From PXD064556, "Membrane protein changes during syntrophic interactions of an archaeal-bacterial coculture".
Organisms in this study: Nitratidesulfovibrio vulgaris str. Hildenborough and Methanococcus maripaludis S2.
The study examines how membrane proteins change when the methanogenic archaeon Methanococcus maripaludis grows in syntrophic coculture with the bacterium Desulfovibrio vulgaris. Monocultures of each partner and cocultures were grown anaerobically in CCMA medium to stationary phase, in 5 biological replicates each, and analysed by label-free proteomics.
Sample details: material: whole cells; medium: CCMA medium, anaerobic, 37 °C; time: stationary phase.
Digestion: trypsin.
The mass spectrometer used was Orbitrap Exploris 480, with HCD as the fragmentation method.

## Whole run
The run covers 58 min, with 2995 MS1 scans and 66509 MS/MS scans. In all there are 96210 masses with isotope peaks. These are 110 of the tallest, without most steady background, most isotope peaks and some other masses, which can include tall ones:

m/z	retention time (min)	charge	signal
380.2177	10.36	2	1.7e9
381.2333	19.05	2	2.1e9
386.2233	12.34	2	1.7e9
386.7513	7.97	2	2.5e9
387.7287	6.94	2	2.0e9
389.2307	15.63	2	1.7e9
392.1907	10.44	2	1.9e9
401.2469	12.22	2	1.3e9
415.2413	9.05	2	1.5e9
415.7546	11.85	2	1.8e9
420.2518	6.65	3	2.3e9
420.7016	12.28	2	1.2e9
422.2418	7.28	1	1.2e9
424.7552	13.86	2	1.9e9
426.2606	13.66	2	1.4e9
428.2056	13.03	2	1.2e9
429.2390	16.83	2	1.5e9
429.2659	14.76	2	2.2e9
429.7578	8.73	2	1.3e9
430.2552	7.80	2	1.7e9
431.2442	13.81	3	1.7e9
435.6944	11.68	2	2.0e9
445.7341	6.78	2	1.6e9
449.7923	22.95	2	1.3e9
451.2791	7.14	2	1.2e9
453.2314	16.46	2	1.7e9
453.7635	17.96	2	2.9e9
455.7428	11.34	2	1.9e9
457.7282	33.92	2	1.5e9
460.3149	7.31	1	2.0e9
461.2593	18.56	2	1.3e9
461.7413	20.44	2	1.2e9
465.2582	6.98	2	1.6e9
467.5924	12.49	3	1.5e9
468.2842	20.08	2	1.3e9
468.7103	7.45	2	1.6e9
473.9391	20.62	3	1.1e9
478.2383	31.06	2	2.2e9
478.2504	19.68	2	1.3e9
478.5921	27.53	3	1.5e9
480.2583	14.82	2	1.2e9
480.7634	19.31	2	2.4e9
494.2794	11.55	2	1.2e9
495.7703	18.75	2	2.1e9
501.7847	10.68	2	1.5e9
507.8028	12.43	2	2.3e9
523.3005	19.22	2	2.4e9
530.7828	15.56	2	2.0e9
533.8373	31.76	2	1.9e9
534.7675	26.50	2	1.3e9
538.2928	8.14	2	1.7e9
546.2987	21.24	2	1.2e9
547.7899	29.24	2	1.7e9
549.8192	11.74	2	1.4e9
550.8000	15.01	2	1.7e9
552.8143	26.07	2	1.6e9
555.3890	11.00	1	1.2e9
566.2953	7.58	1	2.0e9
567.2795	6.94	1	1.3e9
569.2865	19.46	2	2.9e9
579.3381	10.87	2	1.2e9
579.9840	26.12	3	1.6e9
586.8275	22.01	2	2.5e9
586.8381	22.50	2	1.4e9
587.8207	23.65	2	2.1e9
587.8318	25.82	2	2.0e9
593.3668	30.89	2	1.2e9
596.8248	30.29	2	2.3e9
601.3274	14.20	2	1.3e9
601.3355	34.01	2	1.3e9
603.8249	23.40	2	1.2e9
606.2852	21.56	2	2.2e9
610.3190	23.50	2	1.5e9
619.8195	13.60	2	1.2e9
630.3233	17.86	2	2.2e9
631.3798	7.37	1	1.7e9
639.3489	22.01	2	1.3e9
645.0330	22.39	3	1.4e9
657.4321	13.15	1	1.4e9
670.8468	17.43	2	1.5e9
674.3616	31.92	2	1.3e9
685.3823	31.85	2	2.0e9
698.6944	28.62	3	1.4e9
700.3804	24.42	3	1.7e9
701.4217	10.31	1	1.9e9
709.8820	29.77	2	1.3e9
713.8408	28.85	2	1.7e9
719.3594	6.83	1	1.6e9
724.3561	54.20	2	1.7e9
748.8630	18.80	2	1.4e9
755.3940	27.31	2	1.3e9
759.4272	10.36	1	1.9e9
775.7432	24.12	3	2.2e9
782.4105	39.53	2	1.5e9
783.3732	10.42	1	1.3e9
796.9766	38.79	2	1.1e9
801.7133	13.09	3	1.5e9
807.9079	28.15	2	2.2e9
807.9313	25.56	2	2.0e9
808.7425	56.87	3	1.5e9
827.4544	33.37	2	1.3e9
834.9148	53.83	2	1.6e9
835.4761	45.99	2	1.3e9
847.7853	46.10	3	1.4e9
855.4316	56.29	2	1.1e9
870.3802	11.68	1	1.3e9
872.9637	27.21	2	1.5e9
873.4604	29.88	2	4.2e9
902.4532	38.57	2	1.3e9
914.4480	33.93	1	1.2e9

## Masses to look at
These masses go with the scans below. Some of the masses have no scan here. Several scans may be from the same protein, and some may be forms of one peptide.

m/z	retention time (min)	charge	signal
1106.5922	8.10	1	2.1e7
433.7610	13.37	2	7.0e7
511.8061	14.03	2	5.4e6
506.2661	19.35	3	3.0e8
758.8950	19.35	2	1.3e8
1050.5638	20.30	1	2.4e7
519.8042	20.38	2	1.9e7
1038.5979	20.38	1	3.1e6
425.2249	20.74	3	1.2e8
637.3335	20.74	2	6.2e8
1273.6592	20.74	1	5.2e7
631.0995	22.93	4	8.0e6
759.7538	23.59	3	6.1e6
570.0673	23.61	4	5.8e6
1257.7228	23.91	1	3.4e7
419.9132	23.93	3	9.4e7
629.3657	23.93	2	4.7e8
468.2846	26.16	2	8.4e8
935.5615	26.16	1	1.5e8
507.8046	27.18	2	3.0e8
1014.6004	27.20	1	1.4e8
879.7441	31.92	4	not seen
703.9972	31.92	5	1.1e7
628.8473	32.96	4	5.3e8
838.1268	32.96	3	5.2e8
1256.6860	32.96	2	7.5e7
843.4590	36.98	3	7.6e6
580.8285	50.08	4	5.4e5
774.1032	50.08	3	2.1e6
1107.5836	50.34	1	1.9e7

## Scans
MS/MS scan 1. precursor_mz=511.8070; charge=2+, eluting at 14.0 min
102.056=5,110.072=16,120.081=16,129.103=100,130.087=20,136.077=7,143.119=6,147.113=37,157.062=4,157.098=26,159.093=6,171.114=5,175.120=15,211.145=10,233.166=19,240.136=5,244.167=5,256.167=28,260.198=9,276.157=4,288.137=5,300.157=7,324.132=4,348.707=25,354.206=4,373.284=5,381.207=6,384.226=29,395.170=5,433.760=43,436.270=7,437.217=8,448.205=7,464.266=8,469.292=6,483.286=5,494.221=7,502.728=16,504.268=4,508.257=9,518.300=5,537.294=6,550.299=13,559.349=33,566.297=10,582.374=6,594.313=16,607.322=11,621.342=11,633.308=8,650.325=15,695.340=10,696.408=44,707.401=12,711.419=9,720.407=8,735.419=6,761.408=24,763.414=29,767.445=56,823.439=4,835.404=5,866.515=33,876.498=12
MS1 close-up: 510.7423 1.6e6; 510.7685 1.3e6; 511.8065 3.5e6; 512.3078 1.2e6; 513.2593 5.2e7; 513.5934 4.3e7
Ranking: {"GVVAHGELLK": "confident, 99%"}
From: Universal stress protein family (DVU_2100, Q72A97, Nitratidesulfovibrio vulgaris)
Matched peaks: 102.056: Imm-E; 110.072: Imm-H; 129.103: a2; 130.087: y1-NH3; 143.119: int. VA-CO; 147.113: y1; 157.098: b2; 171.114: int. VA; 256.167: b3; 260.198: y2; 300.157: int. GEL; 324.132: int. HGE; 348.707: y6^2; 373.284: y3; 384.226: y7^2; 395.170: int. AHGE; 433.760: y8^2; 436.270: a5; 437.217: int. HGEL; 464.266: b5; 559.349: y5; 650.325: b7; 696.408: y6; 735.419: a8; 763.414: b8; 767.445: y7; 866.515: y8; 876.498: b9

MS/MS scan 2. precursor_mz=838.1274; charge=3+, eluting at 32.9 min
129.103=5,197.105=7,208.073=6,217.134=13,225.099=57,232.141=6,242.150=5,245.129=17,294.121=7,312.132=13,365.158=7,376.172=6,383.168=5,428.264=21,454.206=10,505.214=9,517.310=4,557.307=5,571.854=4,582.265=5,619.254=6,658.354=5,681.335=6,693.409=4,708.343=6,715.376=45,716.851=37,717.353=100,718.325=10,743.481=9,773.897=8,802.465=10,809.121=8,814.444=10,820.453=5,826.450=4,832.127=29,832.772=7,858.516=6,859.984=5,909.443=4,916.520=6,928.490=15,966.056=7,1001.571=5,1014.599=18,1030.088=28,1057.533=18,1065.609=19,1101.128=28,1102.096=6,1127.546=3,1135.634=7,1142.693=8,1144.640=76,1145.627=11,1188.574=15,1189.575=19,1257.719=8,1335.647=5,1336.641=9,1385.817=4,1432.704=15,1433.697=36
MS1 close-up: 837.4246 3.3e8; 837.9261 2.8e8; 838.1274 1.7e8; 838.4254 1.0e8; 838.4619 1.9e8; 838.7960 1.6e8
Ranking: {"SHSAAGAVIDFAKDKGVDLIVVGSR": "confident, 99%"}
From: Universal stress protein family (DVU_2100, Q72A97, Nitratidesulfovibrio vulgaris)
Matched peaks: 197.105: a2; 225.099: b2; 294.121: b3-H2O; 312.132: b3; 365.158: b4-H2O; 383.168: b4; 454.206: b5; 517.310: y5; 571.854: y11^2; 582.265: b7; 681.335: b8; 693.409: y13^2; 743.481: y7; 802.465: y15^2; 832.127: parent-H2O^3; 858.516: y8; 859.984: y16^2; 909.443: b10; 916.520: y17^2; 966.056: y18^2; 1001.571: y19^2; 1014.599: y10; 1030.088: y20^2; 1065.609: y21^2; 1101.128: y22^2; 1127.546: b12; 1135.634: y23-H2O^2; 1142.693: y11; 1144.640: y23^2; 1257.719: y12; 1385.817: y13
Another precursor seems to contribute: GAIPFMENVGTEPVGR, charge 2, m/z 837.42; its peaks: 232.141: y2; 242.150: b3; 428.264: y4; 557.307: y5; 658.354: y6; 715.376: y7; 814.444: y8; 928.490: y9; 1057.533: y10; 1188.574: y11; 1335.647: y12; 1432.704: y13

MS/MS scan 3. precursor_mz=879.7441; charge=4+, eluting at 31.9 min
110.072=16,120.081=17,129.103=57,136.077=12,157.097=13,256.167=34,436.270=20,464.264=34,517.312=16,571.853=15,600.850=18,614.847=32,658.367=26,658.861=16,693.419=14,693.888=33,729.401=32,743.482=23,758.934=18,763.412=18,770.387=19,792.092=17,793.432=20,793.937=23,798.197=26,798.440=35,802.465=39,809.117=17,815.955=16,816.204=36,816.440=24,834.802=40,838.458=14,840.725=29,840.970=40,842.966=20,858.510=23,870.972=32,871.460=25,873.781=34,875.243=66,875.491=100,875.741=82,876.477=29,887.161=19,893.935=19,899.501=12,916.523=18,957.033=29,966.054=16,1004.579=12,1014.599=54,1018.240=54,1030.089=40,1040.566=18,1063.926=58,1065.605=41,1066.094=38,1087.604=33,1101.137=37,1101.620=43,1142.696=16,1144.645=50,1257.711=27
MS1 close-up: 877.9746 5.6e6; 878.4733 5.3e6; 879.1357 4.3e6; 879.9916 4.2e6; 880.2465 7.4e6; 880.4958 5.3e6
Compared with scan 2, the neutral mass is about 1003.59 Da heavier. Shared peaks include scan 2's y13^2, y15^2, y17^2, y18^2, y20^2, y21^2, y22^2 and y23^2.
Ranking: {"GVVAHGELLKSHSAAGAVIDFAKDKGVDLIVVGSR": "confident, 99%"}
From: Universal stress protein family (DVU_2100, Q72A97, Nitratidesulfovibrio vulgaris)
Matched peaks: 110.072: Imm-H; 120.081: Imm-F; 129.103: a2; 157.097: b2; 256.167: b3; 436.270: a5; 464.264: b5; 517.312: y5; 571.853: y11^2; 614.847: b12^2; 658.367: b13^2; 693.419: y13^2; 693.888: b14^2; 729.401: b15^2; 743.482: y7; 763.412: b8; 792.092: b24^3; 793.432: b17^2; 793.937: b17^2 M+1; 802.465: y15^2; 809.117: y24^3; 815.955: y32^4; 816.204: y32^4 M+1; 834.802: b25^3; 840.725: y33^4; 840.970: y33^4 M+1; 842.966: b18^2; 858.510: y8; 875.243: parent-H2O^4; 875.491: parent-NH3^4; 875.741: parent-NH3^4 M+1; 899.501: b19^2; 916.523: y17^2; 957.033: b20^2; 966.054: y18^2; 1014.599: y10; 1018.240: y30^3; 1030.089: y20^2; 1063.926: y31^3; 1065.605: y21^2; 1087.604: y32^3; 1101.137: y22^2; 1142.696: y11; 1144.645: y23^2; 1257.711: y12

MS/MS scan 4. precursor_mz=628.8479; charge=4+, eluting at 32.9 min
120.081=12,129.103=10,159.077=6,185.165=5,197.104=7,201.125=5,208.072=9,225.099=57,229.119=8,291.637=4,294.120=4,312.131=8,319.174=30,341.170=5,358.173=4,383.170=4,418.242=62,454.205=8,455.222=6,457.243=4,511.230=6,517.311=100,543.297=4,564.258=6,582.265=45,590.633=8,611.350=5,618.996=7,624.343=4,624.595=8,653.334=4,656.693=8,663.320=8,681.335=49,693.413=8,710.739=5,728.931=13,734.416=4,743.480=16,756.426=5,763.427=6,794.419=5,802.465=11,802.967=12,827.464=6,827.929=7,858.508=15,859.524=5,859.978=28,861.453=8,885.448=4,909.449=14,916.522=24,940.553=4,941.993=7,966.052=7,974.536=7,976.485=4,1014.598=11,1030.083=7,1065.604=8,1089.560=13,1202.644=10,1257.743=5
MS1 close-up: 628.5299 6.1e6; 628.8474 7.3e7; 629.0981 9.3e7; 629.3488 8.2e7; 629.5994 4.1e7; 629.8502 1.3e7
The same neutral mass as scan 2, in a different charge state and at about the same time. Recurring here: that scan's y10, y13^2, y15^2, y16^2, y17^2, y18^2, y20^2 and y21^2.
Ranking: {"SHSAAGAVIDFAKDKGVDLIVVGSR": "confident, 99%"}
From: Universal stress protein family (DVU_2100, Q72A97, Nitratidesulfovibrio vulgaris)
Matched peaks: 120.081: Imm-F; 159.077: int. SA; 197.104: a2; 201.125: int. ID-CO; 225.099: b2; 229.119: int. ID; 291.637: b7^2; 294.120: b3-H2O; 312.131: b3; 319.174: y3; 341.170: b8^2; 383.170: b4; 418.242: y4; 454.205: b5; 455.222: b10^2; 511.230: b6; 517.311: y5; 564.258: b7-H2O; 582.265: b7; 590.633: b18^3; 611.350: y17^3; 624.343: parent-H2O^4; 624.595: parent-NH3^4; 653.334: a8; 663.320: b8-H2O; 681.335: b8; 693.413: y13^2; 710.739: y21^3; 728.931: y14^2; 734.416: y22^3; 743.480: y7; 763.427: y23^3; 794.419: b9; 802.465: y15^2; 802.967: y15^2 M+1; 827.929: b17^2; 858.508: y8; 859.978: y16^2; 885.448: b18^2; 909.449: b10; 916.522: y17^2; 940.553: y9-NH3; 941.993: b19^2; 966.052: y18^2; 1014.598: y10; 1030.083: y20^2; 1065.604: y21^2

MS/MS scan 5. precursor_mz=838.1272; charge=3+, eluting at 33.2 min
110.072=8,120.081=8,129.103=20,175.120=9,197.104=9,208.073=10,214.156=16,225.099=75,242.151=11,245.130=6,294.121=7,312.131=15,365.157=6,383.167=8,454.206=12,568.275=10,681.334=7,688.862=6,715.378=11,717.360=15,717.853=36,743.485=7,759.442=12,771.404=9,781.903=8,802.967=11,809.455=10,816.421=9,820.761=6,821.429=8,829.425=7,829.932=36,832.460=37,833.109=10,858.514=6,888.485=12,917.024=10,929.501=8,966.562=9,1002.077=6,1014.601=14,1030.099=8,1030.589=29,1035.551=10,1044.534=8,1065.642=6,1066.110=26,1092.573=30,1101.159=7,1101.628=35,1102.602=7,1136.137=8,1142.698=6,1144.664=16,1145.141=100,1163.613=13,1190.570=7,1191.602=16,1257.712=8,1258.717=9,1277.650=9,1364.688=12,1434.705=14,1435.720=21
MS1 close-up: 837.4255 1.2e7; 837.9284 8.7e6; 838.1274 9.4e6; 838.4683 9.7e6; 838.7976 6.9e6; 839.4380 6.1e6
The same precursor as scan 2 and at about the same time. Shared peaks include that scan's b5, b8, y7, y8, y10, y11, y12 and y20^2.
Ranking: {"SHSAAGAVIDFAKDKGVDLIVVGSR": "fairly confident, 90%"}
From: Universal stress protein family (DVU_2100, Q72A97, Nitratidesulfovibrio vulgaris)
Matched peaks: 110.072: Imm-H; 120.081: Imm-F; 175.120: y1; 197.104: a2; 225.099: b2; 294.121: b3-H2O; 312.131: b3; 365.157: b4-H2O; 383.167: b4; 454.206: b5; 681.334: b8; 743.485: y7; 832.460: parent-NH3^3; 858.514: y8; 1014.601: y10; 1030.099: y20^2; 1136.137: y23-NH3^2; 1142.698: y11; 1257.712: y12; 1258.717: y12 M+1
Another precursor seems to contribute: QIASNAGFEGSIVVER, charge 2, m/z 838.94; its peaks: 242.151: b2; 759.442: y7; 888.485: y8; 1035.551: y9; 1092.573: y10; 1163.613: y11; 1277.650: y12; 1364.688: y13; 1435.720: y14

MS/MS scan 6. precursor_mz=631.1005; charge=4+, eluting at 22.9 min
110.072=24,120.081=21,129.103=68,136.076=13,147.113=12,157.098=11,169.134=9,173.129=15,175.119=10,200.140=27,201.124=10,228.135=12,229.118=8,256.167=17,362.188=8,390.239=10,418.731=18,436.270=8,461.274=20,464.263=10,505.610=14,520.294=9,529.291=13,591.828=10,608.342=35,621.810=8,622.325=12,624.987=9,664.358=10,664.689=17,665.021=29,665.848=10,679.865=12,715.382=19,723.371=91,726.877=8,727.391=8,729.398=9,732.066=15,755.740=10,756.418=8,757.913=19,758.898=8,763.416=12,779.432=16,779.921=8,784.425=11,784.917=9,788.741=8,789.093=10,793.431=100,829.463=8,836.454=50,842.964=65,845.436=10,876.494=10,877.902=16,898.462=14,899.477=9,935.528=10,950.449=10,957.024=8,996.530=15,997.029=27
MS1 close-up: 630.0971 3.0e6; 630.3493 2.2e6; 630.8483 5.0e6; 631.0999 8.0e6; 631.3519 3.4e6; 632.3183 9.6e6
Ranking: {"GVVAHGELLKSHSAAGAVIDFAKDK isolated at M+1": "confident, 99%"}
From: Universal stress protein family (DVU_2100, Q72A97, Nitratidesulfovibrio vulgaris)
Matched peaks: 110.072: Imm-H; 120.081: Imm-F; 129.103: a2; 147.113: y1; 157.098: b2; 200.140: int. AK; 201.124: int. ID-CO; 228.135: int. GAV; 229.118: int. ID; 256.167: b3; 362.188: y6^2; 390.239: y3; 418.731: y7^2; 436.270: a5; 461.274: y4; 464.263: b5; 505.610: b16^3; 529.291: b17^3; 591.828: y23^4; 608.342: y5; 715.382: y14^2; 723.371: y6; 729.398: b15^2; 732.066: y21^3; 755.740: y22^3; 757.913: b16^2; 758.898: y15^2; 763.416: b8; 784.425: b17-H2O^2; 784.917: b17-NH3^2; 793.431: b17^2; 836.454: y7; 842.964: b18^2; 876.494: b9; 935.528: y8; 957.024: b20^2

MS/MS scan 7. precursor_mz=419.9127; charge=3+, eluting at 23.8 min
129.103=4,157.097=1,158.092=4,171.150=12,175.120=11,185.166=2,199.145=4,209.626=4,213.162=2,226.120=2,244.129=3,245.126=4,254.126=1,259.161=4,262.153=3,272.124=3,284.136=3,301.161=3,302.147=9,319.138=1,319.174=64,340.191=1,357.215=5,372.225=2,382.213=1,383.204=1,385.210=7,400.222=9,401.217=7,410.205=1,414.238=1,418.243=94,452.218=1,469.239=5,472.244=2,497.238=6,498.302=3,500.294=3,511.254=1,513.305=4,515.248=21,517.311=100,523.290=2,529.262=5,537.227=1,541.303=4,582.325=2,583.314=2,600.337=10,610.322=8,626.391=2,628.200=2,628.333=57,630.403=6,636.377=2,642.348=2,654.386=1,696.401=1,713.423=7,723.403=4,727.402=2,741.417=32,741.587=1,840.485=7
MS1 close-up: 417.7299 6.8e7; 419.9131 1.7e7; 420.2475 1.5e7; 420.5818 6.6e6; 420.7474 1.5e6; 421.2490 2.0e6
Against scan 4, this peptide measures about 1254.65 Da lighter. Shared peaks include scan 4's y3, y4 and y5.
Ranking: {"DKGVDLIVVGSR": "confident, 99%"}
From: Universal stress protein family (DVU_2100, Q72A97, Nitratidesulfovibrio vulgaris)
Matched peaks: 129.103: int. GV-CO; 157.097: int. GV; 158.092: y1-NH3; 171.150: int. VV-CO; 175.120: y1; 185.166: int. IV-CO; 199.145: int. VV; 209.626: y4^2; 213.162: int. IV; 226.120: b2-H2O; 244.129: b2; 245.126: y2-NH3; 259.161: y5^2; 262.153: y2; 272.124: int. GVD; 301.161: y3-H2O; 302.147: y3-NH3; 319.174: y3; 372.225: a4; 382.213: b4-H2O; 385.210: int. GVDL; 400.222: b4; 401.217: y4-NH3; 414.238: parent-NH3^3; 418.243: y4; 497.238: b5-H2O; 515.248: b5; 517.311: y5; 600.337: a6; 610.322: b6-H2O; 628.333: b6; 713.423: a7; 723.403: b7-H2O; 741.417: b7; 840.485: b8

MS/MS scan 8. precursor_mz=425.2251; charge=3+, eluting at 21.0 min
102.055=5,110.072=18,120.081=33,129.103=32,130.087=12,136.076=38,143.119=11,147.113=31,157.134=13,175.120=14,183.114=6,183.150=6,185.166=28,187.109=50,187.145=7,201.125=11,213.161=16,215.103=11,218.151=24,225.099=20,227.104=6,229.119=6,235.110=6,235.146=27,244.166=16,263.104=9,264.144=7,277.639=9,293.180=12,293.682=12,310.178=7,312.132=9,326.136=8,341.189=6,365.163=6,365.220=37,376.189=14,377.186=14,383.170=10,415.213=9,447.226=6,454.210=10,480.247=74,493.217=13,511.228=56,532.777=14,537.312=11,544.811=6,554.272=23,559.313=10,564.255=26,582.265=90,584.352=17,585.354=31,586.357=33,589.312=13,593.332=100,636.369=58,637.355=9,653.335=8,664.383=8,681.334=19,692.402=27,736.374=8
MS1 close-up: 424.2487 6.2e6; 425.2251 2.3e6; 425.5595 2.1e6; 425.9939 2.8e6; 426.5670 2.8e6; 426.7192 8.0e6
Relative to scan 5, the neutral mass is about 1238.71 Da lighter. Recurring here: scan 5's b2, b3, b4, b5 and b8.
Ranking: {"SHSAAGAVIDFAK": "confident, 99%"}
From: Universal stress protein family (DVU_2100, Q72A97, Nitratidesulfovibrio vulgaris)
Matched peaks: 110.072: Imm-H; 120.081: Imm-F; 129.103: y1-H2O; 130.087: y1-NH3; 147.113: y1; 183.114: y3^2; 185.166: int. VI-CO; 201.125: y2-NH3; 213.161: int. VI; 218.151: y2; 225.099: b2; 229.119: int. ID; 235.110: int. DF-CO; 263.104: int. DF; 312.132: b3; 365.163: b4-H2O; 365.220: y3; 376.189: int. IDF; 383.170: b4; 447.226: int. IDFA; 454.210: b5; 480.247: y4; 493.217: b6-H2O; 511.228: b6; 554.272: a7; 564.255: b7-H2O; 582.265: b7; 593.332: y5; 653.335: a8; 681.334: b8; 692.402: y6

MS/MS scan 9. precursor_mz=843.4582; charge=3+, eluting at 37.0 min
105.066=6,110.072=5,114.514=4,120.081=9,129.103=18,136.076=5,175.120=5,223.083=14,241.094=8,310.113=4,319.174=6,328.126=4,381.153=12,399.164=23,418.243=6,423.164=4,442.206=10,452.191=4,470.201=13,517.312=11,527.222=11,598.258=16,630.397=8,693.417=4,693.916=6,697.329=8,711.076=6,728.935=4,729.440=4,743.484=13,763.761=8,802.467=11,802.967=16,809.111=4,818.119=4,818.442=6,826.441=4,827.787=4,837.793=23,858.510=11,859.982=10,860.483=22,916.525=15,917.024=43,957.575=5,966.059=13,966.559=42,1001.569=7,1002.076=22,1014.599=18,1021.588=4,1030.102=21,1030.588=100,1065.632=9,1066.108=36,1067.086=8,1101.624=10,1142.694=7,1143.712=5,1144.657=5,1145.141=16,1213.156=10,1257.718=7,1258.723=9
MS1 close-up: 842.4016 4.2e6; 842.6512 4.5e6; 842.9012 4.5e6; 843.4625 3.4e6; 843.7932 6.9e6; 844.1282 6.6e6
Relative to scan 4, the neutral mass is about 15.99 Da heavier. Shared peaks include that scan's y8, y10, y13^2, y14^2, y15^2, y16^2, y17^2 and y18^2. Moved by the same mass: scan 4's b2 to 241.094, b3 to 328.126, b4 to 399.164, b5 to 470.201, b6 to 527.222.
Ranking: {"SH[+15.9949]SAAGAVIDFAKDKGVDLIVVGSR": "leaning, 75%", "other": "doubtful, 25%"}
From: Universal stress protein family (DVU_2100, Q72A97, Nitratidesulfovibrio vulgaris), if the peptide is right
Matched peaks: 110.072: Imm-H; 120.081: Imm-F; 175.120: y1; 223.083: b2-H2O; 241.094: b2; 310.113: b3-H2O; 319.174: y3; 328.126: b3; 381.153: b4-H2O; 399.164: b4; 418.243: y4; 442.206: a5; 452.191: b5-H2O; 470.201: b5; 517.312: y5; 527.222: b6; 598.258: b7; 630.397: y6; 693.417: y13^2; 693.916: y13^2 M+1; 697.329: b8; 728.935: y14^2; 729.440: y14^2 M+1; 743.484: y7; 802.467: y15^2; 802.967: y15^2 M+1; 837.793: parent-NH3^3; 858.510: y8; 859.982: y16^2; 916.525: y17^2; 957.575: y9; 966.059: y18^2; 1001.569: y19^2; 1014.599: y10; 1142.694: y11; 1257.718: y12; 1258.723: y12 M+1

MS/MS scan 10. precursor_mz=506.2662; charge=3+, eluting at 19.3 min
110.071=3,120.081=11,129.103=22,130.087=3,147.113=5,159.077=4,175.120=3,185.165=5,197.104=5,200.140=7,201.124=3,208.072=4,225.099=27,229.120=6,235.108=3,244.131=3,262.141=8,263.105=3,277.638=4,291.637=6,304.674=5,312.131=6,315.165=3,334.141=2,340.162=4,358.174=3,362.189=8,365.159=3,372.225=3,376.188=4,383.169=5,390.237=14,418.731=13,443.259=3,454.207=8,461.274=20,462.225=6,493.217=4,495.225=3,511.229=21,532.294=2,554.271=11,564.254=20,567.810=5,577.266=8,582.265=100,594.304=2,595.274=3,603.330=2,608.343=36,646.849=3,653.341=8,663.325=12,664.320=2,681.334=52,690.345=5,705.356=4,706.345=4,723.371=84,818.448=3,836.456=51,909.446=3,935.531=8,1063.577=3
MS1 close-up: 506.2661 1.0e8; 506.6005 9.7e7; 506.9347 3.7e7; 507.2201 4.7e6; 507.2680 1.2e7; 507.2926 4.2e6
Against scan 8, the neutral mass is about 243.12 Da heavier. The peaks in common include that scan's b2, b3, b4, b5, b6, b7, b8 and y1. Moved by the same mass, divided by the ion's charge: that scan's y2 to 461.274 (y4 here), y3 to 608.343 (y5 here), y3^2 to 304.674 (y5^2 here), y4 to 723.371 (y6 here), y5 to 836.456 (y7 here).
Ranking: {"SHSAAGAVIDFAKDK": "confident, 99%"}
From: Universal stress protein family (DVU_2100, Q72A97, Nitratidesulfovibrio vulgaris)
Matched peaks: 110.071: Imm-H; 120.081: Imm-F; 129.103: y1-H2O; 130.087: y1-NH3; 147.113: y1; 159.077: int. SA; 197.104: a2; 200.140: int. AK; 201.124: int. ID-CO; 225.099: b2; 229.120: int. ID; 235.108: int. DF-CO; 244.131: y2-H2O; 262.141: y2; 263.105: int. DF; 291.637: b7^2; 304.674: y5^2; 312.131: b3; 315.165: int. AKD; 334.141: int. DFA; 362.189: y6^2; 365.159: b4-H2O; 372.225: y3-H2O; 376.188: int. IDF; 383.169: b4; 390.237: y3; 418.731: y7^2; 443.259: y4-H2O; 454.207: b5; 461.274: y4; 493.217: b6-H2O; 511.229: b6; 532.294: y10^2; 554.271: a7; 564.254: b7-H2O; 567.810: y11^2; 582.265: b7; 603.330: y12^2; 608.343: y5; 646.849: y13^2; 653.341: a8; 663.325: b8-H2O; 681.334: b8; 705.356: y6-H2O; 706.345: y6-NH3; 723.371: y6; 818.448: y7-H2O; 836.456: y7; 909.446: b10; 935.531: y8; 1063.577: y10

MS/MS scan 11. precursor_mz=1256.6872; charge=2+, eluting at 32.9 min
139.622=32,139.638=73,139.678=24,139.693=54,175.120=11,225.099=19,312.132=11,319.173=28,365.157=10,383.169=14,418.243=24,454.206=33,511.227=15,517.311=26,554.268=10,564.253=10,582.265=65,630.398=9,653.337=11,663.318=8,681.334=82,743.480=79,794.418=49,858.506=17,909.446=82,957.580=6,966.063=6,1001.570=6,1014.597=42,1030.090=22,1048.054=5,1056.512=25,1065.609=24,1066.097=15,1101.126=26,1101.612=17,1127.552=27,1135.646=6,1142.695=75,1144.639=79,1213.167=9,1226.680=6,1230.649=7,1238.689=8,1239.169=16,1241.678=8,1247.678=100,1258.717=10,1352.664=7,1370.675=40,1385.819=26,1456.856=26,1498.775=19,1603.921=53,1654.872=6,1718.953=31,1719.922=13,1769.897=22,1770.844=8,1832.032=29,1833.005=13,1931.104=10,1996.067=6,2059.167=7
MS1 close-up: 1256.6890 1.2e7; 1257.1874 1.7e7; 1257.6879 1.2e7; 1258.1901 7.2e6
The same neutral mass as scan 5, in a different charge state and at about the same time. Shared peaks include scan 5's b5, b8, y1, y7, y8, y10, y11 and y20^2.
Ranking: {"SHSAAGAVIDFAKDKGVDLIVVGSR": "confident, 99%"}
From: Universal stress protein family (DVU_2100, Q72A97, Nitratidesulfovibrio vulgaris)
Matched peaks: 175.120: y1; 225.099: b2; 312.132: b3; 319.173: y3; 365.157: b4-H2O; 383.169: b4; 418.243: y4; 454.206: b5; 511.227: b6; 517.311: y5; 554.268: a7; 564.253: b7-H2O; 582.265: b7; 630.398: y6; 653.337: a8; 663.318: b8-H2O; 681.334: b8; 743.480: y7; 794.418: b9; 858.506: y8; 909.446: b10; 957.580: y9; 966.063: y18^2; 1001.570: y19^2; 1014.597: y10; 1030.090: y20^2; 1056.512: b11; 1065.609: y21^2; 1101.126: y22^2; 1127.552: b12; 1142.695: y11; 1144.639: y23^2; 1213.167: y24^2; 1247.678: parent-H2O^2; 1352.664: b14-H2O; 1370.675: b14; 1385.819: y13; 1456.856: y14; 1498.775: b15; 1603.921: y15; 1654.872: b17; 1718.953: y16; 1769.897: b18; 1832.032: y17; 1931.104: y18; 1996.067: b20; 2059.167: y20

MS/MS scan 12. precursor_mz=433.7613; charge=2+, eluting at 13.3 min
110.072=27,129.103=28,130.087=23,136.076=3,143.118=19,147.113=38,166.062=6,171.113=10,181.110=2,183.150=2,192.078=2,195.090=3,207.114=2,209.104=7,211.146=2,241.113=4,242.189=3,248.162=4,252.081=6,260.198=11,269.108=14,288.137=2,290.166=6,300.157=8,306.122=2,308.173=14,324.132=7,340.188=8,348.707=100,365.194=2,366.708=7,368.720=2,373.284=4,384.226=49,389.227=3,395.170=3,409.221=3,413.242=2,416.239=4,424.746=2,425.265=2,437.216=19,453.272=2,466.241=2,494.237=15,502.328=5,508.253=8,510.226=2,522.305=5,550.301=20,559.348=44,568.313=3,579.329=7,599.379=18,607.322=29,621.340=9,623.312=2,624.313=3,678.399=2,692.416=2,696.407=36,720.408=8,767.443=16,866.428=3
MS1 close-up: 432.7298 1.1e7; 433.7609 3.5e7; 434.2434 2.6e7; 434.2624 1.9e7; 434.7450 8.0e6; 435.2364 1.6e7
Against scan 1, this peptide measures about 156.09 Da lighter. Recurring here: scan 1's y1, y2, y3, y5, y6, y6^2, y7 and y7^2. Moved by the same mass: that scan's b5 to 308.173 (b3 here), b7 to 494.237 (b5 here), b8 to 607.322 (b6 here), b9 to 720.408 (b7 here).
Ranking: {"VAHGELLK": "confident, 99%"}
From: Universal stress protein family (DVU_2100, Q72A97, Nitratidesulfovibrio vulgaris)
Matched peaks: 110.072: Imm-H; 129.103: y1-H2O; 130.087: y1-NH3; 143.118: a2; 147.113: y1; 171.113: b2; 181.110: int. AH-CO; 195.090: int. HG; 209.104: int. AH; 242.189: y2-H2O; 260.198: y2; 290.166: b3-H2O; 300.157: int. GEL; 306.122: int. HGE-H2O; 308.173: b3; 324.132: int. HGE; 348.707: y6^2; 365.194: b4; 373.284: y3; 384.226: y7^2; 395.170: int. AHGE; 413.242: int. GELL; 437.216: int. HGEL; 466.241: a5; 494.237: b5; 502.328: y4; 559.348: y5; 579.329: a6; 607.322: b6; 678.399: y6-H2O; 692.416: a7; 696.407: y6; 720.408: b7; 767.443: y7

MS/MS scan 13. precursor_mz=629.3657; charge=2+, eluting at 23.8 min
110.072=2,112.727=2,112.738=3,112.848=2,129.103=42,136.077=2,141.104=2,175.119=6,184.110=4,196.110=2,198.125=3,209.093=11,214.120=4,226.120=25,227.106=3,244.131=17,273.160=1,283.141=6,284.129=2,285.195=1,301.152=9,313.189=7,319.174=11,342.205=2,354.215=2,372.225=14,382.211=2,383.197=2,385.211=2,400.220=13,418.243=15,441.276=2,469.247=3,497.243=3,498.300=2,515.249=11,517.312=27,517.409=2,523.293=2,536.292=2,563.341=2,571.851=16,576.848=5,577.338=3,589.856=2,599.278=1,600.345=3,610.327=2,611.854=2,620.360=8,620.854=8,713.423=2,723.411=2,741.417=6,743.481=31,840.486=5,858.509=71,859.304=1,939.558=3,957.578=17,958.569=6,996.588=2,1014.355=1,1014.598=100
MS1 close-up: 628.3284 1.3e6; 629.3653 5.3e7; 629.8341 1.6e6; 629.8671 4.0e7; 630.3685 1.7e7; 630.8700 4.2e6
The same neutral mass as scan 7, at another charge and at about the same time. Shared peaks include that scan's b4, b5, b7, b8, y1, y3, y4 and y5.
Ranking: {"DKGVDLIVVGSR": "confident, 99%"}
From: Universal stress protein family (DVU_2100, Q72A97, Nitratidesulfovibrio vulgaris)
Matched peaks: 175.119: y1; 226.120: b2-H2O; 227.106: b2-NH3; 244.131: b2; 273.160: a3; 283.141: b3-H2O; 284.129: b3-NH3; 285.195: int. KGV; 301.152: b3; 319.174: y3; 342.205: int. DLI; 372.225: a4; 382.211: b4-H2O; 383.197: b4-NH3; 385.211: int. GVDL; 400.220: b4; 418.243: y4; 441.276: int. VDLI; 497.243: b5-H2O; 515.249: b5; 517.312: y5; 563.341: y11-NH3^2; 571.851: y11^2; 610.327: b6-H2O; 620.360: parent-H2O^2; 620.854: parent-NH3^2; 713.423: a7; 723.411: b7-H2O; 741.417: b7; 743.481: y7; 840.486: b8; 858.509: y8; 939.558: b9; 957.578: y9; 1014.598: y10

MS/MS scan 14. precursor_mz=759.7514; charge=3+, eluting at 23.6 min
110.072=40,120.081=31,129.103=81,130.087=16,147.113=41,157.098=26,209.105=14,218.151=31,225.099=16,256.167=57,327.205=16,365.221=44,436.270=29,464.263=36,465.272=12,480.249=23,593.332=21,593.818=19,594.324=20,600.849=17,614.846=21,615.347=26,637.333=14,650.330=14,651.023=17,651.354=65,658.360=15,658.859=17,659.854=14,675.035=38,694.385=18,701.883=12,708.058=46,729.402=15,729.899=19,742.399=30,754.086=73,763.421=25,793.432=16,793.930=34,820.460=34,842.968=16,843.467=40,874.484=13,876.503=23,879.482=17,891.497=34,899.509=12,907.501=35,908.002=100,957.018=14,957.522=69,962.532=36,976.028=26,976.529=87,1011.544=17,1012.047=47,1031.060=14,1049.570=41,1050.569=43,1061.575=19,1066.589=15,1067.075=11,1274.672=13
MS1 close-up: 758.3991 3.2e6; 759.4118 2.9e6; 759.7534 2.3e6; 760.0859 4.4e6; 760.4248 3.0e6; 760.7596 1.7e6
Against scan 8, this peptide measures about 1003.58 Da heavier. Recurring here: scan 8's y1, y2, y3, y4 and y5.
Ranking: {"GVVAHGELLKSHSAAGAVIDFAK": "confident, 99%"}
From: Universal stress protein family (DVU_2100, Q72A97, Nitratidesulfovibrio vulgaris)
Matched peaks: 110.072: Imm-H; 120.081: Imm-F; 129.103: a2; 130.087: y1-NH3; 147.113: y1; 157.098: b2; 209.105: int. AH; 218.151: y2; 225.099: int. SH; 256.167: b3; 327.205: b4; 365.221: y3; 436.270: a5; 464.263: b5; 480.249: y4; 593.332: y5; 593.818: y12^2; 594.324: y12^2 M+1; 614.846: b12^2; 615.347: b12^2 M+1; 637.333: y13^2; 650.330: b7; 658.360: b13^2; 658.859: b13^2 M+1; 729.402: b15^2; 729.899: b15^2 M+1; 754.086: parent-NH3^3; 763.421: b8; 793.432: b17^2; 820.460: y8; 842.968: b18^2; 876.503: b9; 891.497: y9; 899.509: b19^2; 907.501: y18^2; 957.018: b20^2; 962.532: y10; 976.028: y19^2; 1011.544: y20^2; 1049.570: y11; 1050.569: y11 M+1

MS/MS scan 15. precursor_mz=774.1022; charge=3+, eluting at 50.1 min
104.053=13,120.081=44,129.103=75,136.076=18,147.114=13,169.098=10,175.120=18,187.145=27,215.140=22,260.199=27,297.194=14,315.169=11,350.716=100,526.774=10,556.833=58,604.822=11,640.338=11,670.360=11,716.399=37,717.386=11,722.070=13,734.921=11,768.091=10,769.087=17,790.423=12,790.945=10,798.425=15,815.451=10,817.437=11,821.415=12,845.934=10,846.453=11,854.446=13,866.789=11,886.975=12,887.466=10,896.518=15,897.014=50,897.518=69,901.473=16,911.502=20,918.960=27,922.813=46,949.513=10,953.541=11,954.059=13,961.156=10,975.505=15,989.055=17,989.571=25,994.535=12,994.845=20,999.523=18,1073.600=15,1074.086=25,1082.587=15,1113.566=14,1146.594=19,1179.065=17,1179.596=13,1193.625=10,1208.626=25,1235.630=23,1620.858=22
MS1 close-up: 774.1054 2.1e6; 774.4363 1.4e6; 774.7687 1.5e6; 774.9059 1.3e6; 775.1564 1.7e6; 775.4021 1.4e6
Ranking: {"GVPLREAEAAVDALLDAAVQRR": "fairly confident, 90%"}
From: asparagine synthase (glutamine-hydrolyzing) (DVU_3014, Q726U2, Nitratidesulfovibrio vulgaris)
Matched peaks: 129.103: a2; 175.120: y1; 350.716: y6^2; 556.833: y10^2; 604.822: b12^2; 640.338: b13^2; 722.070: y20^3; 734.921: y14^2; 768.091: parent-H2O^3; 790.423: y15-H2O^2; 798.425: y7-NH3; 815.451: y7; 846.453: b17^2; 911.502: y8-NH3; 994.535: b10; 1073.600: b21^2; 1074.086: y20-NH3^2; 1082.587: y20^2; 1208.626: b12; 1620.858: b16
Another precursor seems to contribute: ITDPAKLMEFIEQEEKMLKDM[+15.9949]VAEIK, charge 4, m/z 774.66; its peaks: 147.114: y1; 215.140: b2; 260.199: y2; 821.415: y7; 999.523: b9; 1146.594: b10; 1193.625: y10

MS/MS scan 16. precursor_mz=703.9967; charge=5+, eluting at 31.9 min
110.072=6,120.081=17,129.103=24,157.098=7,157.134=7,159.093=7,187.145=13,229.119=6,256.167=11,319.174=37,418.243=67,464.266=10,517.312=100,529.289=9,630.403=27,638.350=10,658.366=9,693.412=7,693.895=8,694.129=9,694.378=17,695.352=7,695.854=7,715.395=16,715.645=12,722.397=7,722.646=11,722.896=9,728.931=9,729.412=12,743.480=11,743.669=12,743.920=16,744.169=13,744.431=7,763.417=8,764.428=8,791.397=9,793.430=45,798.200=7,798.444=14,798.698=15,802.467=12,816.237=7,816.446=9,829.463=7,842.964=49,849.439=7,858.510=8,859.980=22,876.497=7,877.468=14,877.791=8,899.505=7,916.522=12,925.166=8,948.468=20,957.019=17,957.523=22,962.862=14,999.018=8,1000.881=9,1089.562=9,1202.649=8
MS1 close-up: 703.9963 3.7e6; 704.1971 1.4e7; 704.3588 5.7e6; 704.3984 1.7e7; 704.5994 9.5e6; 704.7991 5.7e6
Same neutral mass as scan 3, in a different charge state and at about the same time. Shared peaks include that scan's b19^2, b20^2, y5, y7, y8, y13^2, y15^2 and y17^2.
Ranking: {"GVVAHGELLKSHSAAGAVIDFAKDKGVDLIVVGSR": "confident, 99%"}
From: Universal stress protein family (DVU_2100, Q72A97, Nitratidesulfovibrio vulgaris)
Matched peaks: 110.072: Imm-H; 120.081: Imm-F; 129.103: a2; 157.098: b2; 229.119: int. ID; 256.167: b3; 319.174: y3; 418.243: y4; 464.266: b5; 517.312: y5; 529.289: b17^3; 630.403: y6; 638.350: b20^3; 658.366: b13^2; 693.412: y13^2; 728.931: y14^2; 743.480: y7; 763.417: b8; 793.430: b17^2; 802.467: y15^2; 842.964: b18^2; 858.510: y8; 859.980: y16^2; 876.497: b9; 899.505: b19^2; 916.522: y17^2; 925.166: b28^3; 957.019: b20^2; 957.523: b20^2 M+1; 962.862: b29^3

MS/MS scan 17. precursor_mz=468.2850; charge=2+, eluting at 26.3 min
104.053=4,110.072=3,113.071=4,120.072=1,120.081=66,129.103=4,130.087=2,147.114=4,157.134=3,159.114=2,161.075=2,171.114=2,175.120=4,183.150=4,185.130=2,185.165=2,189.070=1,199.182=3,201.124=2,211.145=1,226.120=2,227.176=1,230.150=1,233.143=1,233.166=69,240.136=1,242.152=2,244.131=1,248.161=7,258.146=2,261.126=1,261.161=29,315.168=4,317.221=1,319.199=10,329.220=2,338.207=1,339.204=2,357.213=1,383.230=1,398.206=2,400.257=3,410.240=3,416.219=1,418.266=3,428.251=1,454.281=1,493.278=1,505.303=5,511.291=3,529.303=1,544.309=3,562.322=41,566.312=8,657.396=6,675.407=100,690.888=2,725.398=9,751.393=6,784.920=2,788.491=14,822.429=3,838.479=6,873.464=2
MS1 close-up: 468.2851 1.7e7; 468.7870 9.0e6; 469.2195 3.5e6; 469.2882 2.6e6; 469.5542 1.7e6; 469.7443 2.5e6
Ranking: {"FLLGSVATK": "confident, 99%"}
From: Universal stress protein family (DVU_2100, Q72A97, Nitratidesulfovibrio vulgaris)
Matched peaks: 120.081: Imm-F; 129.103: y1-H2O; 130.087: y1-NH3; 147.114: y1; 171.114: int. LG; 199.182: int. LL-CO; 201.124: y4-NH3^2; 226.120: int. GSV-H2O; 227.176: int. LL; 230.150: y2-H2O; 233.166: a2; 240.136: int. LGS-H2O; 244.131: int. GSV; 248.161: y2; 258.146: int. LGS; 261.161: b2; 315.168: int. GSVA; 319.199: y3; 338.207: y7^2; 357.213: int. LGSV; 400.257: y4-H2O; 418.266: y4; 505.303: y5; 544.309: y6-H2O; 562.322: y6; 657.396: y7-H2O; 675.407: y7; 788.491: y8

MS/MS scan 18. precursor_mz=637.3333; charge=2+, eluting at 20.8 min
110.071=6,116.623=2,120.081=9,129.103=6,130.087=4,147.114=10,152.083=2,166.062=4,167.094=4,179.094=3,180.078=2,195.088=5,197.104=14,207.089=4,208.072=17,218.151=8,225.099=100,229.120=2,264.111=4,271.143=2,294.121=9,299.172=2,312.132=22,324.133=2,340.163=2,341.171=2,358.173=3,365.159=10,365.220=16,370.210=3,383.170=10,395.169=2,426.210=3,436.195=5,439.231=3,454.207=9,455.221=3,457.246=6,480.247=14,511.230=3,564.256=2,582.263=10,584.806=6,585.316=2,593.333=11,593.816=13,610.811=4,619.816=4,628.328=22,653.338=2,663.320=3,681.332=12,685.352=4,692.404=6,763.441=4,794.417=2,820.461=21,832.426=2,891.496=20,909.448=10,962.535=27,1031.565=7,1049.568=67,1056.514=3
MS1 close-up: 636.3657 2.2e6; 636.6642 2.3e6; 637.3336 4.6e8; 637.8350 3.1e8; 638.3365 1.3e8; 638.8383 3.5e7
The same neutral mass as scan 8, at another charge and at about the same time. The peaks in common include scan 8's b7, b8, y1, y2, y3, y4, y5 and y6.
Ranking: {"SHSAAGAVIDFAK": "confident, 99%"}
From: Universal stress protein family (DVU_2100, Q72A97, Nitratidesulfovibrio vulgaris)
Matched peaks: 110.071: Imm-H; 120.081: Imm-F; 129.103: y1-H2O; 130.087: y1-NH3; 147.114: y1; 197.104: a2; 207.089: b2-H2O; 218.151: y2; 225.099: b2; 229.120: int. ID; 271.143: int. AAGA; 294.121: b3-H2O; 299.172: int. AGAV; 312.132: b3; 341.171: b8^2; 365.159: b4-H2O; 365.220: y3; 383.170: b4; 426.210: a5; 436.195: b5-H2O; 454.207: b5; 480.247: y4; 511.230: b6; 564.256: b7-H2O; 582.263: b7; 584.806: y12-H2O^2; 593.333: y5; 593.816: y12^2; 628.328: parent-H2O^2; 653.338: a8; 663.320: b8-H2O; 681.332: b8; 692.404: y6; 763.441: y7; 794.417: b9; 820.461: y8; 891.496: y9; 909.448: b10; 962.535: y10; 1031.565: y11-H2O; 1049.568: y11; 1056.514: b11

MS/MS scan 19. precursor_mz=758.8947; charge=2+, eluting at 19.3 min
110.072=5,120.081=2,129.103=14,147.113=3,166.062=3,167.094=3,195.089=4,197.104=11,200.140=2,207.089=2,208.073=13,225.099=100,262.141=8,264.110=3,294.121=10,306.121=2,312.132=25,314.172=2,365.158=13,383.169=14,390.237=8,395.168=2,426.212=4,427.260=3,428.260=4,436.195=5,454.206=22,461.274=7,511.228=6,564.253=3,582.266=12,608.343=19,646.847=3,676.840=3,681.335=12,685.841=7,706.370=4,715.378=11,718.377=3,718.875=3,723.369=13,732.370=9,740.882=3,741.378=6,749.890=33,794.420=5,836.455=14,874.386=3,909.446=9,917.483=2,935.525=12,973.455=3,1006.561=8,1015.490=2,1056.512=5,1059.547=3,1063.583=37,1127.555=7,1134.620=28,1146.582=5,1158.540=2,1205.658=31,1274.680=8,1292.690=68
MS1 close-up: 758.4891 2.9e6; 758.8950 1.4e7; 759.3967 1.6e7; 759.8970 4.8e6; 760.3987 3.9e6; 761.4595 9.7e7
Same neutral mass as scan 10, at another charge and at about the same time. The peaks in common include scan 10's y3, y4, y5, y6, y7, y8, y10 and y13^2.
Ranking: {"SHSAAGAVIDFAKDK": "confident, 99%"}
From: Universal stress protein family (DVU_2100, Q72A97, Nitratidesulfovibrio vulgaris)
Matched peaks: 110.072: Imm-H; 120.081: Imm-F; 129.103: y1-H2O; 147.113: y1; 197.104: a2; 200.140: int. AK; 207.089: b2-H2O; 225.099: b2; 262.141: y2; 294.121: b3-H2O; 312.132: b3; 365.158: b4-H2O; 383.169: b4; 390.237: y3; 426.212: a5; 436.195: b5-H2O; 454.206: b5; 461.274: y4; 511.228: b6; 564.253: b7-H2O; 582.266: b7; 608.343: y5; 646.847: y13^2; 676.840: b14-H2O^2; 681.335: b8; 685.841: b14^2; 706.370: y14-H2O^2; 715.378: y14^2; 723.369: y6; 749.890: parent-H2O^2; 794.420: b9; 836.455: y7; 909.446: b10; 935.525: y8; 1006.561: y9; 1056.512: b11; 1063.583: y10; 1127.555: b12; 1134.620: y11; 1205.658: y12; 1274.680: y13-H2O; 1292.690: y13

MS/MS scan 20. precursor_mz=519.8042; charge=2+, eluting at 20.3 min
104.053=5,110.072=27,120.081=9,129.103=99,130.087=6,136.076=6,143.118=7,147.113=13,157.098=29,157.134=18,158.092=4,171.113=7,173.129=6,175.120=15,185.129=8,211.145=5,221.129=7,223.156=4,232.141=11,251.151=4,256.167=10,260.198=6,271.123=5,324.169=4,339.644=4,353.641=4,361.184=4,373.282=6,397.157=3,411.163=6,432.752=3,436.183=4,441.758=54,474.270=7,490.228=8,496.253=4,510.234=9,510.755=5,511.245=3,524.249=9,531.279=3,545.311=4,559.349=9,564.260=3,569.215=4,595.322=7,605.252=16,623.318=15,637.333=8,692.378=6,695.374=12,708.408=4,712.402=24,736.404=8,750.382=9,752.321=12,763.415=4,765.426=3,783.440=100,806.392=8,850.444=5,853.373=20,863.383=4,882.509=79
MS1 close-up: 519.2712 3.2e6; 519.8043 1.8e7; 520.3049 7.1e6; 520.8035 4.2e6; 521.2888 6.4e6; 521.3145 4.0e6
Relative to scan 1, this peptide measures about 15.99 Da heavier. Recurring here: scan 1's b2, b3, y1, y2, y3 and y5. Shifted by that mass, divided by the ion's charge: scan 1's y6 to 712.402, y7 to 783.440, y8 to 882.509, y8^2 to 441.758.
Ranking: {"GVVAH[+15.9949]GELLK": "fairly confident, 90%"}
From: Universal stress protein family (DVU_2100, Q72A97, Nitratidesulfovibrio vulgaris)
Matched peaks: 110.072: Imm-H; 129.103: a2; 130.087: y1-NH3; 143.118: int. VA-CO; 147.113: y1; 157.098: b2; 171.113: int. VA; 256.167: b3; 260.198: y2; 324.169: int. VAH[+15.9949]; 373.282: y3; 411.163: int. AH[+15.9949]GE; 432.752: y8-H2O^2; 441.758: y8^2; 559.349: y5; 695.374: y6-NH3; 712.402: y6; 765.426: y7-H2O; 783.440: y7; 882.509: y8

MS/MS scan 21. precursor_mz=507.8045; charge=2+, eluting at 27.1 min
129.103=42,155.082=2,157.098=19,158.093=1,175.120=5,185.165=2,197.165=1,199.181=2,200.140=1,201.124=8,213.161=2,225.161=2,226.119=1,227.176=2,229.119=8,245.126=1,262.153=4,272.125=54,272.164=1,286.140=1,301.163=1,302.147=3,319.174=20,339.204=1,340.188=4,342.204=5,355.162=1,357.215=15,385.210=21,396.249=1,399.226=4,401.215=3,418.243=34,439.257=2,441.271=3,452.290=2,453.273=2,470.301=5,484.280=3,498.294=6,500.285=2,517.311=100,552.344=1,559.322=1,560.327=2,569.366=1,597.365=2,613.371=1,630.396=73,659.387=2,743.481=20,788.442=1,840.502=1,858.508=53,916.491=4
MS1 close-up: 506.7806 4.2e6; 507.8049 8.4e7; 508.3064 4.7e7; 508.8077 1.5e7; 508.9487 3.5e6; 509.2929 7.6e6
Relative to scan 7, this peptide measures about 243.12 Da lighter. Recurring here: scan 7's y1, y2, y3, y4 and y5. Moved by the same mass: that scan's b4 to 157.098 (b2 here), b5 to 272.125 (b3 here), b6 to 385.210 (b4 here), b7 to 498.294 (b5 here), b8 to 597.365 (b6 here).
Ranking: {"GVDLIVVGSR": "confident, 99%"}
From: Universal stress protein family (DVU_2100, Q72A97, Nitratidesulfovibrio vulgaris)
Matched peaks: 129.103: a2; 157.098: b2; 158.093: y1-NH3; 175.120: y1; 185.165: int. IV-CO; 199.181: int. LI-CO; 201.124: int. DL-CO; 213.161: int. IV; 227.176: int. LI; 229.119: int. DL; 245.126: y2-NH3; 262.153: y2; 272.125: b3; 301.163: y3-H2O; 302.147: y3-NH3; 319.174: y3; 342.204: int. DLI; 357.215: a4; 385.210: b4; 401.215: y4-NH3; 418.243: y4; 441.271: int. VDLI; 470.301: a5; 498.294: b5; 500.285: y5-NH3; 517.311: y5; 569.366: a6; 597.365: b6; 613.371: y6-NH3; 630.396: y6; 743.481: y7; 840.502: y8-H2O; 858.508: y8

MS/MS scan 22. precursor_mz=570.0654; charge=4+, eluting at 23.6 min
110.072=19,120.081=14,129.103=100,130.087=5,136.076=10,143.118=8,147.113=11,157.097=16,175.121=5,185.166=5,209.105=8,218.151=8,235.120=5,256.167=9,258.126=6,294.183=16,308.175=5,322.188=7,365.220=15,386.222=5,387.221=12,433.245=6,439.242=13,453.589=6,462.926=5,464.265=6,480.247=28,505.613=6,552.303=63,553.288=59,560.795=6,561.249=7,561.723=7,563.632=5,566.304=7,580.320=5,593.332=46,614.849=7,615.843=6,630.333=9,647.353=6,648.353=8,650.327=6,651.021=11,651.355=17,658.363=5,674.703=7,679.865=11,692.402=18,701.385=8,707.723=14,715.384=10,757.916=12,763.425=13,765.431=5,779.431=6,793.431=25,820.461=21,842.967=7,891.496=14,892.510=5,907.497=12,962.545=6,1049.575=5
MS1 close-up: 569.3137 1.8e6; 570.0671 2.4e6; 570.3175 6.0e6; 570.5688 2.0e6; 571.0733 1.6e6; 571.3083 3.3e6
Same neutral mass as scan 14, in a different charge state and at about the same time. Recurring here: scan 14's y3, y4, y5, y8, y9, y10, y11 and y18^2.
Ranking: {"GVVAHGELLKSHSAAGAVIDFAK": "confident, 99%"}
From: Universal stress protein family (DVU_2100, Q72A97, Nitratidesulfovibrio vulgaris)
Matched peaks: 110.072: Imm-H; 120.081: Imm-F; 129.103: a2; 130.087: y1-NH3; 147.113: y1; 157.097: b2; 209.105: int. AH; 218.151: y2; 256.167: b3; 308.175: int. VAH; 365.220: y3; 439.242: b13^3; 462.926: b14^3; 464.265: b5; 480.247: y4; 505.613: b16^3; 593.332: y5; 614.849: b12^2; 650.327: b7; 651.021: y19^3; 651.355: y19^3 M+1; 658.363: b13^2; 674.703: y20^3; 692.402: y6; 701.385: y14^2; 707.723: y21^3; 757.916: b16^2; 793.431: b17^2; 820.461: y8; 842.967: b18^2; 891.496: y9; 907.497: y18^2; 962.545: y10; 1049.575: y11

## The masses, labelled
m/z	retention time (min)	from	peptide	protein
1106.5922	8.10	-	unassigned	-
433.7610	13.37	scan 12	VAHGELLK	Universal stress protein family (Q72A97)
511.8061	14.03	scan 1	GVVAHGELLK	Universal stress protein family (Q72A97)
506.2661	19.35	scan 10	SHSAAGAVIDFAKDK	Universal stress protein family (Q72A97)
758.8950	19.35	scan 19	SHSAAGAVIDFAKDK	Universal stress protein family (Q72A97)
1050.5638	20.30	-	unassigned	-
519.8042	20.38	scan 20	GVVAH[+15.9949]GELLK	Universal stress protein family (Q72A97)
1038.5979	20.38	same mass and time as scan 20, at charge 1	GVVAH[+15.9949]GELLK	Universal stress protein family (Q72A97)
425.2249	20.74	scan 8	SHSAAGAVIDFAK	Universal stress protein family (Q72A97)
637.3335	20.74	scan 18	SHSAAGAVIDFAK	Universal stress protein family (Q72A97)
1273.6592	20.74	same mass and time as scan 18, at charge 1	SHSAAGAVIDFAK	Universal stress protein family (Q72A97)
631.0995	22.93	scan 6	GVVAHGELLKSHSAAGAVIDFAKDK isolated at M+1	Universal stress protein family (Q72A97)
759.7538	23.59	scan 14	GVVAHGELLKSHSAAGAVIDFAK	Universal stress protein family (Q72A97)
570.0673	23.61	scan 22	GVVAHGELLKSHSAAGAVIDFAK	Universal stress protein family (Q72A97)
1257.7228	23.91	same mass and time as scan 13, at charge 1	DKGVDLIVVGSR	Universal stress protein family (Q72A97)
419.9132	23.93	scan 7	DKGVDLIVVGSR	Universal stress protein family (Q72A97)
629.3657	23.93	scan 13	DKGVDLIVVGSR	Universal stress protein family (Q72A97)
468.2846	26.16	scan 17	FLLGSVATK	Universal stress protein family (Q72A97)
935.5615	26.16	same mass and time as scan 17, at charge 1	FLLGSVATK	Universal stress protein family (Q72A97)
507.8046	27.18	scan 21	GVDLIVVGSR	Universal stress protein family (Q72A97)
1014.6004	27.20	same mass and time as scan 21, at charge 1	GVDLIVVGSR	Universal stress protein family (Q72A97)
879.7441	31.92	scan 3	GVVAHGELLKSHSAAGAVIDFAKDKGVDLIVVGSR	Universal stress protein family (Q72A97)
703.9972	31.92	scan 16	GVVAHGELLKSHSAAGAVIDFAKDKGVDLIVVGSR	Universal stress protein family (Q72A97)
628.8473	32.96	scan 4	SHSAAGAVIDFAKDKGVDLIVVGSR	Universal stress protein family (Q72A97)
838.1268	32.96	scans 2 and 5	SHSAAGAVIDFAKDKGVDLIVVGSR	Universal stress protein family (Q72A97)
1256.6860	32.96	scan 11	SHSAAGAVIDFAKDKGVDLIVVGSR	Universal stress protein family (Q72A97)
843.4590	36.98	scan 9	SH[+15.9949]SAAGAVIDFAKDKGVDLIVVGSR (uncertain)	Universal stress protein family (Q72A97), if the peptide is right
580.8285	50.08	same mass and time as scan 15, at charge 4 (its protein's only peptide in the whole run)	GVPLREAEAAVDALLDAAVQRR	asparagine synthase (glutamine-hydrolyzing) (Q726U2) (rests on one peptide)
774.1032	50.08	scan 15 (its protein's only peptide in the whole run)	GVPLREAEAAVDALLDAAVQRR	asparagine synthase (glutamine-hydrolyzing) (Q726U2) (rests on one peptide)
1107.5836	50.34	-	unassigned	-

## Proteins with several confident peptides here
- Scans 1, 2, 3, 4, 5, 6, 7, 8, 10, 11, 12, 13, 14, 16, 17, 18, 19, 20, 21 and 22: 11 peptides of Universal stress protein family (DVU_2100, Q72A97, Nitratidesulfovibrio vulgaris). These scans cover residues 75-109 and 117-125 of its 138 residues. Scan 9 may belong here too.